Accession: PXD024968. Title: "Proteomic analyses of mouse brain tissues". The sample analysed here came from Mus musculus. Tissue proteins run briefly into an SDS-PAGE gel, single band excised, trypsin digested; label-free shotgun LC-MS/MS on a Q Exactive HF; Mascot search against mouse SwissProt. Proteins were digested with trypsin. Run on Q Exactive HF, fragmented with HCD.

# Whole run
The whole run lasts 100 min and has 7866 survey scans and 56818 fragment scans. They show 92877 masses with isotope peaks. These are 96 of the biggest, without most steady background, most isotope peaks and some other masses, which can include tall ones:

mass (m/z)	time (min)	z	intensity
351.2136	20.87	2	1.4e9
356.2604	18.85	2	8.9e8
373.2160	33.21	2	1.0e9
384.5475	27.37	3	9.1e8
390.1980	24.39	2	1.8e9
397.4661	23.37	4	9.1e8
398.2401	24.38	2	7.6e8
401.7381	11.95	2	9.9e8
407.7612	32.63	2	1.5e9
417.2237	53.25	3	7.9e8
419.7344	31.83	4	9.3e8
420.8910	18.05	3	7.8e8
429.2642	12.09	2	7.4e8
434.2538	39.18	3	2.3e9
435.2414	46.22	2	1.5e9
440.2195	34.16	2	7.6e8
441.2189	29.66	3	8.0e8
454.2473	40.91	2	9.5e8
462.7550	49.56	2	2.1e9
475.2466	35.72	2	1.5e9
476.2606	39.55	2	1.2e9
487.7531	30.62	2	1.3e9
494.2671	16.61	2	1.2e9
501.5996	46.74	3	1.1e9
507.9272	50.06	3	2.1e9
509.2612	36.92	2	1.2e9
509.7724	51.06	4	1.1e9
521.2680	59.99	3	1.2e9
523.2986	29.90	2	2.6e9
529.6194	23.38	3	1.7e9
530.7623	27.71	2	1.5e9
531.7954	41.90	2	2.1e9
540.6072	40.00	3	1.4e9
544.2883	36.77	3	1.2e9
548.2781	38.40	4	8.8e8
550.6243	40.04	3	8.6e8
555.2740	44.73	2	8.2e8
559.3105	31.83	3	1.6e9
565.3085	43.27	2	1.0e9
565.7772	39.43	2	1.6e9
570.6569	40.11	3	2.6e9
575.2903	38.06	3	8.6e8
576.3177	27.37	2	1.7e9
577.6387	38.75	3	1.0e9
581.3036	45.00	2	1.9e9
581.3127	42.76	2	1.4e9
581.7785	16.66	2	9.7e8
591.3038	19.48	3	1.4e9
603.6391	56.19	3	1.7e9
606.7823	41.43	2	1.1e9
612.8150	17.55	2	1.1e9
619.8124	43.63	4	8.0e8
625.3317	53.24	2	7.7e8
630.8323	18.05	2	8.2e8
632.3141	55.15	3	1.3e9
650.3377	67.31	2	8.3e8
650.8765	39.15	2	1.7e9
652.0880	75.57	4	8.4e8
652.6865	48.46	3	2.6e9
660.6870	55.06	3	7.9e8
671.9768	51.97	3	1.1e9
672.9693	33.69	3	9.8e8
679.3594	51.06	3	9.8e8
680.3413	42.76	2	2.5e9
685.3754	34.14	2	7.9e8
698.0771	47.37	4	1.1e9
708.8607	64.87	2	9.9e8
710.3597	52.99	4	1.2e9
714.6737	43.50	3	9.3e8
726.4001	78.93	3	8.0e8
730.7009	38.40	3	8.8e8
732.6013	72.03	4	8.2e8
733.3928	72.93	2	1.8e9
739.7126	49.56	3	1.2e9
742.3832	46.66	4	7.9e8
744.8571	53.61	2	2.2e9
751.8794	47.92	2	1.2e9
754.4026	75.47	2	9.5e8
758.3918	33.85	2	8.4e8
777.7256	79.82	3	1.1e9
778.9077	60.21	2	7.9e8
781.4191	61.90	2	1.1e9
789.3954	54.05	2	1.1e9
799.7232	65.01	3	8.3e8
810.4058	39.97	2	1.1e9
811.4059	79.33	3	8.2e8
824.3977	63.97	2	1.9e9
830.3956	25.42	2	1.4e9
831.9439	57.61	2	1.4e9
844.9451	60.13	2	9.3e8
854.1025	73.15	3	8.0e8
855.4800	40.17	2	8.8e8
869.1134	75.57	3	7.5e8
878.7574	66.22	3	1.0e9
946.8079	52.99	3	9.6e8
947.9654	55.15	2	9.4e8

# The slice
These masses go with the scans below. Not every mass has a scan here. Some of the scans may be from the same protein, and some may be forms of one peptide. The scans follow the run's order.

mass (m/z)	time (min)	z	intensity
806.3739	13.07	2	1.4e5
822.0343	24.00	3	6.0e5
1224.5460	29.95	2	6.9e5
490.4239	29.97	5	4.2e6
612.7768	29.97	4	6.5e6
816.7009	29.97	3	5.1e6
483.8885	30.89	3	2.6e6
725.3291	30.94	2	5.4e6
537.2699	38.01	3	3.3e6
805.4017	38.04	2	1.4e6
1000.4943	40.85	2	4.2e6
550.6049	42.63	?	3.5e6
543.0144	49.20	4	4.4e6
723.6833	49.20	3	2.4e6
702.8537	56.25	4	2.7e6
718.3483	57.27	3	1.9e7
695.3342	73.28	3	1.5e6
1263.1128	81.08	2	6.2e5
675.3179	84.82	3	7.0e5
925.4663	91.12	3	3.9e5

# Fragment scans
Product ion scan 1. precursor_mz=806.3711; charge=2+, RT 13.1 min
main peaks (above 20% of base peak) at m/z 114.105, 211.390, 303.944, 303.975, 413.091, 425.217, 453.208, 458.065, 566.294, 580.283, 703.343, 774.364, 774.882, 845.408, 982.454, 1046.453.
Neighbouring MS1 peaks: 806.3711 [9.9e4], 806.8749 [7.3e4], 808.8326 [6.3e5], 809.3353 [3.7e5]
First choice: VDTHIHAAAC(cam)M(ox)NQK (prob. 60%)
Source protein: AMP deaminase 1 (Ampd1, Q3V1D3) (or a close relative), if the peptide is right
Fragment ions:
1046.453	y9
453.208	b4
566.294	b5
703.343	b6
982.454	y9-CH4SO
425.217	a4

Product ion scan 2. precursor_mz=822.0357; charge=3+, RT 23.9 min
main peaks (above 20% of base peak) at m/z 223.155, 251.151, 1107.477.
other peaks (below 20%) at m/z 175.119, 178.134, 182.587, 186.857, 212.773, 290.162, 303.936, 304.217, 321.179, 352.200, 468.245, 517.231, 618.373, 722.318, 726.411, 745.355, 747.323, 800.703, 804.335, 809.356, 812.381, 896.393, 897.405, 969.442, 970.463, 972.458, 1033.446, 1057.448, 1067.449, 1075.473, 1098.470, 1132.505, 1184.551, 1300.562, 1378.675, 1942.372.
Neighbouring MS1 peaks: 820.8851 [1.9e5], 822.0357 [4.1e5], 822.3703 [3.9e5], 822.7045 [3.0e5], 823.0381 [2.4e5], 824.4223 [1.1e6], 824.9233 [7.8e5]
First choice: HITGFDSVDDESKHSGHM(ox)FSSK (prob. 90%)
Source protein: AMP deaminase 1 (Ampd1, Q3V1D3)
Fragment ions:
321.179	y3
468.245	y4
809.356	y7
896.393	y8
1033.446	y9
517.231	y9²⁺
804.335	y14²⁺
897.405	y16²⁺
1107.477	y20²⁺
251.151	b2
352.200	b3
972.458	b9
1075.473	y20-CH4SO²⁺
1098.470	y20-H2O²⁺
223.155	a2
800.703	precursor-CH4SO³⁺

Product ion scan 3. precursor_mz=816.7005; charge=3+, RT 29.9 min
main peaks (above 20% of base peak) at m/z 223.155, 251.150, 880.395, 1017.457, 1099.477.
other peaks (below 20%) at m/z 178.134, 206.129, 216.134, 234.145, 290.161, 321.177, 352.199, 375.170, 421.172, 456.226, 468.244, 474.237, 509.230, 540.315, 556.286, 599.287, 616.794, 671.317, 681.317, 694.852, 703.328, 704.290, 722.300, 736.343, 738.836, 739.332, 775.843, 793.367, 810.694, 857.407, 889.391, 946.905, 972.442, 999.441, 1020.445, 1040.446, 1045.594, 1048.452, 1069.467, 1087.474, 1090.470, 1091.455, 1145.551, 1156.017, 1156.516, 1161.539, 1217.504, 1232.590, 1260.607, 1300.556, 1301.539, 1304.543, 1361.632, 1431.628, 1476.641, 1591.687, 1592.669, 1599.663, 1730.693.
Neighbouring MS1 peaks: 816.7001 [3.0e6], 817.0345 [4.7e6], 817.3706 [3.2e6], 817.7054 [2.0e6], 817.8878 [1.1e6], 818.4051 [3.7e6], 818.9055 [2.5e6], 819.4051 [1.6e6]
Compared with scan 2, this peptide measures about 16.01 Da lighter. Shared peaks include scan 2's b2, b3, b9, y3 and y4. Shifted by that mass, divided by the ion's charge: scan 2's y7 to 793.367, y8 to 880.395, y9 to 1017.457, y9²⁺ to 509.230, y16²⁺ to 889.391.
First choice: HITGFDSVDDESKHSGHMFSSK (prob. 99%)
Source protein: AMP deaminase 1 (Ampd1, Q3V1D3)
Fragment ions:
234.145	y2
321.177	y3
468.244	y4
599.287	y5
736.343	y6
793.367	y7
880.395	y8
1017.457	y9
509.230	y9²⁺
1145.551	y10
1232.590	y11
616.794	y11²⁺
1361.632	y12
681.317	y12²⁺
1476.641	y13
738.836	y13²⁺
1591.687	y14
889.391	y16²⁺
946.905	y17²⁺
1020.445	y18²⁺
1099.477	y20²⁺
1156.017	y21²⁺
251.150	b2
352.199	b3
556.286	b5
671.317	b6
857.407	b8
972.442	b9
1087.474	b10
1431.628	b13
216.134	y2-H2O
999.441	y9-H2O
1040.446	y19-NH3²⁺
1090.470	y20-H2O²⁺
1069.467	b10-H2O
775.843	b14-H2O²⁺
223.155	a2
810.694	precursor-H2O³⁺
421.172	internal TGFD
739.332	y13²⁺ 13C
1156.516	y21²⁺ 13C

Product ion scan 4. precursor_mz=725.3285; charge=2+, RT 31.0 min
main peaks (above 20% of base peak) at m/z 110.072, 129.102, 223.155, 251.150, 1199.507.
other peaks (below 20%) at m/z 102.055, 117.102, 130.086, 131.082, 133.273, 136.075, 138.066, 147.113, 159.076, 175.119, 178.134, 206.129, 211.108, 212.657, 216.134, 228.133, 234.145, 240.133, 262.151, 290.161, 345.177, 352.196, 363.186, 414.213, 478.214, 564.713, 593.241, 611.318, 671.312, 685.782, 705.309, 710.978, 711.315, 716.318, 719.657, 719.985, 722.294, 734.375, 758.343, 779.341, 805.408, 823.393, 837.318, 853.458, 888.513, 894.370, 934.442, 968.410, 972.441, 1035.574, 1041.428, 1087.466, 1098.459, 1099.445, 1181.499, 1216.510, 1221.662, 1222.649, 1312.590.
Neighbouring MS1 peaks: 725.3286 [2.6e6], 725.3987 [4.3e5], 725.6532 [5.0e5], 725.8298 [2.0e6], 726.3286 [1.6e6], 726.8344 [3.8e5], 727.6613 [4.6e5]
Relative to scan 3, the neutral mass is about 998.44 Da lighter. Shared peaks include scan 3's b2, b3, b6, b9, b10 and y2. Shifted by that mass: that scan's y10 to 147.113 (y1 here), y12 to 363.186 (y3 here), y13 to 478.214 (y4 here), y14 to 593.241 (y5 here).
First choice: HITGFDSVDDESK (prob. 99%)
Source protein: AMP deaminase 1 (Ampd1, Q3V1D3)
Fragment ions:
147.113	y1
234.145	y2
363.186	y3
478.214	y4
593.241	y5
779.341	y7
894.370	y8
1041.428	y9
1098.459	y10
1199.507	y11
1312.590	y12
251.150	b2
352.196	b3
671.312	b6
758.343	b7
972.441	b9
1087.466	b10
1216.510	b11
129.102	y1-H2O
130.086	y1-NH3
216.134	y2-H2O
345.177	y3-H2O
1181.499	y11-H2O
223.155	a2
716.318	precursor-H2O²⁺
131.082	internal TG-CO
159.076	internal TG
102.055	Imm-E
110.072	Imm-H

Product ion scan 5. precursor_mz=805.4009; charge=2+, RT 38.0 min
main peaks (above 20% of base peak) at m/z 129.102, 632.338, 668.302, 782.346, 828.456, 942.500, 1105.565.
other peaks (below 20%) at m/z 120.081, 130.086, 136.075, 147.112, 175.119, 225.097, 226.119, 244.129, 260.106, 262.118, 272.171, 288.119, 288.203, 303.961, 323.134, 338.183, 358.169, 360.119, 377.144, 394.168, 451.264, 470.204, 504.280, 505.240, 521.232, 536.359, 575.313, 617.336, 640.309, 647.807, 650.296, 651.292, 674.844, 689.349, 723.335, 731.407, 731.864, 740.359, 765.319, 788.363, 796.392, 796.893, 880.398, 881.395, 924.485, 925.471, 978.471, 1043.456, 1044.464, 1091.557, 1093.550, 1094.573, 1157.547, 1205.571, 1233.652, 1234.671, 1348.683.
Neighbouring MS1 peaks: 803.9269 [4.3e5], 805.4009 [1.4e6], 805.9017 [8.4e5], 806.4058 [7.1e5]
First choice: FNDKYNPVGASELR (prob. 99%)
Source protein: AMP deaminase 1 (Ampd1, Q3V1D3)
Fragment ions:
175.119	y1
288.203	y2
504.280	y4
575.313	y5
632.338	y6
731.407	y7
828.456	y8
942.500	y9
1105.565	y10
1233.652	y11
617.336	y11²⁺
1348.683	y12
674.844	y12²⁺
731.864	y13²⁺
262.118	b2
377.144	b3
505.240	b4
668.302	b5
782.346	b6
978.471	b8
924.485	y9-H2O
925.471	y9-NH3
360.119	b3-NH3
650.296	b5-H2O
765.319	b6-NH3
640.309	a5
796.392	precursor-H2O²⁺
796.893	precursor-NH3²⁺
244.129	internal DK
288.119	internal ASE
358.169	internal NDK
521.232	internal NDKY
120.081	Imm-F
136.075	Imm-Y

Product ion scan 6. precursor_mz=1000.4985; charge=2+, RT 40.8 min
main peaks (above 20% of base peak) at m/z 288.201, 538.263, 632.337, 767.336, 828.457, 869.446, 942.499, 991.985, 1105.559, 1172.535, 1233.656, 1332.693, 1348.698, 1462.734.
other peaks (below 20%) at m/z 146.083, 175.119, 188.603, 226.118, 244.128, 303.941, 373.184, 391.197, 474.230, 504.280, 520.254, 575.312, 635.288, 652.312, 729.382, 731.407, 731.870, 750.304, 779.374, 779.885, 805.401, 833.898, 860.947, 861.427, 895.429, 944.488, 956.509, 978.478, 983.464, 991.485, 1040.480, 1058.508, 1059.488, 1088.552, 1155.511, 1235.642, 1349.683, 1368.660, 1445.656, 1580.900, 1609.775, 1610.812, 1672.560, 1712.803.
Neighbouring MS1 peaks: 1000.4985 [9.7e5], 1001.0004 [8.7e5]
Compared with scan 5, this peptide measures about 390.20 Da heavier. The peaks in common include scan 5's y6, y7, y8, y9, y10, y11, y12 and y13²⁺. Moved by the same mass: scan 5's b2 to 652.312 (b5 here), b3 to 767.336 (b6 here), b4 to 895.429 (b7 here), b5 to 1058.508 (b8 here), b6 to 1172.535 (b9 here).
First choice: FDKFNDKYNPVGASELR (prob. 99%)
Source protein: AMP deaminase 1 (Ampd1, Q3V1D3)
Fragment ions:
175.119	y1
288.201	y2
504.280	y4
575.312	y5
632.337	y6
731.407	y7
828.457	y8
942.499	y9
1105.559	y10
1233.656	y11
1348.698	y12
1462.734	y13
731.870	y13²⁺
1609.775	y14
805.401	y14²⁺
869.446	y15²⁺
391.197	b3
538.263	b4
652.312	b5
767.336	b6
895.429	b7
1058.508	b8
1172.535	b9
635.288	b10²⁺
1368.660	b11
1712.803	b15
1088.552	y10-NH3
860.947	y15-NH3²⁺
373.184	b3-H2O
520.254	b4-H2O
750.304	b6-NH3
1040.480	b8-H2O
1155.511	b9-NH3
991.485	precursor-H2O²⁺
991.985	precursor-NH3²⁺
244.128	internal DK

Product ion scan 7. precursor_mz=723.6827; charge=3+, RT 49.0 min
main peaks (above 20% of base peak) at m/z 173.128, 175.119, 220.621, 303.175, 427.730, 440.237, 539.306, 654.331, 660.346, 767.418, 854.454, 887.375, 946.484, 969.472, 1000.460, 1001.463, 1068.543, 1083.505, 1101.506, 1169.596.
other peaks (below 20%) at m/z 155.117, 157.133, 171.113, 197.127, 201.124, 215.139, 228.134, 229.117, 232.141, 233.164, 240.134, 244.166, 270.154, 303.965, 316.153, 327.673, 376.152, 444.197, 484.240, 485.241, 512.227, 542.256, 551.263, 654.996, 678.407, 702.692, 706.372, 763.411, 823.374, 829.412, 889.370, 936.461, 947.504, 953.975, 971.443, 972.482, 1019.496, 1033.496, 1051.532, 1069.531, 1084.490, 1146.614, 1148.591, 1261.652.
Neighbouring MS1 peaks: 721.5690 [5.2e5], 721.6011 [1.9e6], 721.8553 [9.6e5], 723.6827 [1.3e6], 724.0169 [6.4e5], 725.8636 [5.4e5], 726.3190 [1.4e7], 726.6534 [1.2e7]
First choice: LNM(ox)HPYDLTVDSLDVHAGR (prob. 99%)
Source protein: AMP deaminase 1 (Ampd1, Q3V1D3)
Fragment ions:
175.119	y1
232.141	y2
303.175	y3
440.237	y4
220.621	y4²⁺
539.306	y5
270.154	y5²⁺
654.331	y6
327.673	y6²⁺
767.418	y7
854.454	y8
427.730	y8²⁺
969.472	y9
485.241	y9²⁺
1068.543	y10
1169.596	y11
829.412	y15²⁺
971.443	y17²⁺
228.134	b2
512.227	b4
887.375	b7
444.197	b7²⁺
1000.460	b8
1101.506	b9
551.263	b9²⁺
1051.532	y10-NH3
1019.496	y18-H2O²⁺
823.374	b7-CH4SO
936.461	b8-CH4SO
1083.505	b9-H2O
1084.490	b9-NH3
542.256	b9-H2O²⁺
173.128	internal TV-CO
197.127	internal LT-H2O
201.124	internal TV
215.139	internal LT
229.117	internal DL
316.153	internal TVD
376.152	internal PYD
1001.463	b8 13C

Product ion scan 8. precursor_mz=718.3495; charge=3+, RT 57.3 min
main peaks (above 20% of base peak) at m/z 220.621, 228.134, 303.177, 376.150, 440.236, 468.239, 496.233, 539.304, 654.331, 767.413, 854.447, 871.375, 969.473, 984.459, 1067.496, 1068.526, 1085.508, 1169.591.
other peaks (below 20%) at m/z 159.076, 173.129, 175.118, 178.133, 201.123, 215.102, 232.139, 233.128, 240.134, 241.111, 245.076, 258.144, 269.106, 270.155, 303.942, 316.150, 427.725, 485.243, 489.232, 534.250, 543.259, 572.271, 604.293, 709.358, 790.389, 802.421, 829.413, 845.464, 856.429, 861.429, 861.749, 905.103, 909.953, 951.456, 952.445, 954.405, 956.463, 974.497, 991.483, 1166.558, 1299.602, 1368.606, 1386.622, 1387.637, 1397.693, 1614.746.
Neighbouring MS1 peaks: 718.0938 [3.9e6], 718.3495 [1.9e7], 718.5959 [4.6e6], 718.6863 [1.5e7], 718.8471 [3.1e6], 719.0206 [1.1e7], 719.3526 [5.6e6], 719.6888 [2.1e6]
Compared with scan 7, the neutral mass is about 16.00 Da lighter. Shared peaks include that scan's y6, y7, y8, y8²⁺, y9, y9²⁺, y11 and y15²⁺. Shifted by that mass, divided by the ion's charge: that scan's b4 to 496.233, b7 to 871.375, b8 to 984.459, b9 to 1085.508, b9²⁺ to 543.259.
First choice: LNMHPYDLTVDSLDVHAGR (prob. 99%)
Source protein: AMP deaminase 1 (Ampd1, Q3V1D3)
Fragment ions:
175.118	y1
232.139	y2
303.177	y3
440.236	y4
220.621	y4²⁺
539.304	y5
270.155	y5²⁺
654.331	y6
767.413	y7
854.447	y8
427.725	y8²⁺
969.473	y9
485.243	y9²⁺
1169.591	y11
1397.693	y13
829.413	y15²⁺
228.134	b2
496.233	b4
871.375	b7
984.459	b8
1085.508	b9
543.259	b9²⁺
1299.602	b11
1386.622	b12
1614.746	b14
951.456	y9-H2O
952.445	y9-NH3
1067.496	b9-H2O
534.250	b9-H2O²⁺
1166.558	b10-H2O
468.239	a4
956.463	a8
173.129	internal TV-CO
201.123	internal TV
215.102	internal VD
241.111	internal MH-CO
269.106	internal MH
316.150	internal TVD
376.150	internal PYD
489.232	internal PYDL
1387.637	b12 13C

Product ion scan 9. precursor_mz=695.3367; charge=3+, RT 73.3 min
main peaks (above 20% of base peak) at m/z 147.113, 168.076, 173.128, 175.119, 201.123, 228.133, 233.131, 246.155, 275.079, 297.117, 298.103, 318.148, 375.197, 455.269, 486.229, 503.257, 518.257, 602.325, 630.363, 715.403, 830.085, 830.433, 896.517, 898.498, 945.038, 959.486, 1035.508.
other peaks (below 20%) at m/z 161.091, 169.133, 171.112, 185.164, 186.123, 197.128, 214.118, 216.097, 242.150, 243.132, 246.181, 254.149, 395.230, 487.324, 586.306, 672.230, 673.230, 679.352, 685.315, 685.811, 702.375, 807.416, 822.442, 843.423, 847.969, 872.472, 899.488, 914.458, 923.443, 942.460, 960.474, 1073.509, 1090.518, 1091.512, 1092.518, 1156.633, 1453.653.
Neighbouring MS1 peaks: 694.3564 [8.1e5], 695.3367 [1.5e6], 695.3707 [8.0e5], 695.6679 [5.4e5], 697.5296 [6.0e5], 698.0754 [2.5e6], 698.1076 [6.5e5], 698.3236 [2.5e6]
First choice: GLM(ox)ISLSTDDPMQFHFTK (prob. 90%)
Source protein: AMP deaminase 1 (Ampd1, Q3V1D3)
Fragment ions:
147.113	y1
395.230	y3
679.352	y5
807.416	y6
1035.508	y8
1453.653	y12
171.112	b2
318.148	b3
518.257	b5
254.149	b3-CH4SO

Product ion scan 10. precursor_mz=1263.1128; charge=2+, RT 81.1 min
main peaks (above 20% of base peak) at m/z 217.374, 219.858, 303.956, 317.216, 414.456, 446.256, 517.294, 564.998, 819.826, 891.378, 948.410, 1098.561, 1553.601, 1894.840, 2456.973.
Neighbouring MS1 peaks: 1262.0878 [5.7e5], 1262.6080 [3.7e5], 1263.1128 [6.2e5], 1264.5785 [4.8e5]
First choice: MAYRYETWC(cam)YELNLIAEGLK picked at isotope +2 (prob. 55%)
Source protein: AMP deaminase 1 (Ampd1, Q3V1D3), if the peptide is right
Fragment ions:
317.216	y3
446.256	y4
517.294	y5
1553.601	b11

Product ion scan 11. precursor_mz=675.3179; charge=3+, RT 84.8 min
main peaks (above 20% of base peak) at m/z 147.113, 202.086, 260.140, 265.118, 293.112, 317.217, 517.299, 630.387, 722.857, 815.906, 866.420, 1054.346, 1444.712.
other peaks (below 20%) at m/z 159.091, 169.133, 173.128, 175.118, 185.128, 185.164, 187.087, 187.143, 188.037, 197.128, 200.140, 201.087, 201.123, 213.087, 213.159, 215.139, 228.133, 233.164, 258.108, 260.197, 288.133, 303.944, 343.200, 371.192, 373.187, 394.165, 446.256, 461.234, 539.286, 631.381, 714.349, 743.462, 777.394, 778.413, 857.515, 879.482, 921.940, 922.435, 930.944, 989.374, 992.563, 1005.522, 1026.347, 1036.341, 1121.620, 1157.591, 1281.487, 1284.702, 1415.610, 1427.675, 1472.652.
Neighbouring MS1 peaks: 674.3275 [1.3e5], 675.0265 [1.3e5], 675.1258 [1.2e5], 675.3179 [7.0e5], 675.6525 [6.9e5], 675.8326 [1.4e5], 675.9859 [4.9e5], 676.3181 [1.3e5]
First choice: YETWC(cam)YELNLIAEGLK with a sodium ion in place of a proton (+21.982 Da); the site is not settled (prob. 90%)
Source protein: AMP deaminase 1 (Ampd1, Q3V1D3)
Fragment ions:
147.113	y1
260.197	y2
317.217	y3
446.256	y4
517.299	y5
630.387	y6
743.462	y7
857.515	y8
1121.620	y10
1284.702	y11
1444.712	y12
722.857	y12²⁺
815.906	y13²⁺
866.420	y14²⁺
930.944	y15²⁺
293.112	b2
394.165	b3
1054.346	b7
1281.487	b9
1427.675	y12-NH3
714.349	y12-NH3²⁺
921.940	y15-H2O²⁺
922.435	y15-NH3²⁺
1036.341	b7-H2O
265.118	a2
185.128	internal IA
200.140	internal LN-CO
201.087	internal AE
228.133	internal LN
258.108	internal AEG
260.140	internal TW-CO
288.133	internal TW
371.192	internal IAEG
159.091	Imm-W

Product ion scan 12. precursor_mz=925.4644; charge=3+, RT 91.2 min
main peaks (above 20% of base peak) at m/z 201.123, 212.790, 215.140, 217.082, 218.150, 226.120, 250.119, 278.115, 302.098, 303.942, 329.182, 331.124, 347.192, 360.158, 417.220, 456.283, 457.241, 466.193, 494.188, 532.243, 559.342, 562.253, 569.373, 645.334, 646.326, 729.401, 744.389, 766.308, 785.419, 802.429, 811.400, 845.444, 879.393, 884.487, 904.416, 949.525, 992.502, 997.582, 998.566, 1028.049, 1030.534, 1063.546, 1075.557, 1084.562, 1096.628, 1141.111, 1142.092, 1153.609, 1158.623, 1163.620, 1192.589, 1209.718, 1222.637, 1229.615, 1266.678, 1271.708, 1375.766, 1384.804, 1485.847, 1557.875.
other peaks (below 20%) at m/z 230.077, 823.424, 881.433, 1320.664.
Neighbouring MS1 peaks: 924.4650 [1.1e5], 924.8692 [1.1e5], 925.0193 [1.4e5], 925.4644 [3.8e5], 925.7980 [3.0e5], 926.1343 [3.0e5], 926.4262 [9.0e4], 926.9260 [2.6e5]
First choice: TDNYIN(deam)GEYFATIIKEVGADLVEAK (prob. 80%)
Source protein: AMP deaminase 1 (Ampd1, Q3V1D3), if the peptide is right
Fragment ions:
218.150	y2
347.192	y3
559.342	y5
802.429	y8
1030.534	y10
1158.623	y11
1271.708	y12
1384.804	y13
1485.847	y14
1084.562	y20²⁺
1141.111	y21²⁺
1222.637	y22²⁺
217.082	b2
331.124	b3
494.188	b4
201.123	y2-NH3
329.182	y3-H2O
1075.557	y20-H2O²⁺
466.193	a4
302.098	internal N(deam)GE

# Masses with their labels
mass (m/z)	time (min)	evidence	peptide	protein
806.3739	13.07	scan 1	VDTHIHAAAC(cam)M(ox)NQK (uncertain)	Ampd1 (or a close relative), if the peptide is right
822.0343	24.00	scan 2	HITGFDSVDDESKHSGHM(ox)FSSK	Ampd1
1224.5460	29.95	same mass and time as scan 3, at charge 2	HITGFDSVDDESKHSGHMFSSK	Ampd1
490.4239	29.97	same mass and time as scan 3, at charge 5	HITGFDSVDDESKHSGHMFSSK	Ampd1
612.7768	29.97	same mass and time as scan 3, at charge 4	HITGFDSVDDESKHSGHMFSSK	Ampd1
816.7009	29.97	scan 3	HITGFDSVDDESKHSGHMFSSK	Ampd1
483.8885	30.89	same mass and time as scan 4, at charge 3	HITGFDSVDDESK	Ampd1
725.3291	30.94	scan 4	HITGFDSVDDESK	Ampd1
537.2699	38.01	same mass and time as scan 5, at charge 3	FNDKYNPVGASELR	Ampd1
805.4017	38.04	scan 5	FNDKYNPVGASELR	Ampd1
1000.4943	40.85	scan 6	FDKFNDKYNPVGASELR	Ampd1
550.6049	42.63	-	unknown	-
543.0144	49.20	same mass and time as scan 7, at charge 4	LNM(ox)HPYDLTVDSLDVHAGR	Ampd1
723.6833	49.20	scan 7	LNM(ox)HPYDLTVDSLDVHAGR	Ampd1
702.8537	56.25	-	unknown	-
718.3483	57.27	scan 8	LNMHPYDLTVDSLDVHAGR	Ampd1
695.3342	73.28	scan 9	GLM(ox)ISLSTDDPMQFHFTK	Ampd1
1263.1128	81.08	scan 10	MAYRYETWC(cam)YELNLIAEGLK picked at isotope +2 (uncertain)	Ampd1, if the peptide is right
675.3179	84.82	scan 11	YETWC(cam)YELNLIAEGLK, carrying a sodium ion in place of a proton (+21.982 Da) at an undetermined site	Ampd1
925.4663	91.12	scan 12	TDNYIN(deam)GEYFATIIKEVGADLVEAK (uncertain)	Ampd1, if the peptide is right

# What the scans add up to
- Scans 2, 3, 4, 5, 6, 7, 8, 9 and 11: 7 peptides of AMP deaminase 1 (Ampd1, Q3V1D3). These scans cover residues 346-364, 370-386, 503-524, 639-656 and 727-742 of its 745 residues. Scans 1, 10 and 12 may belong here too.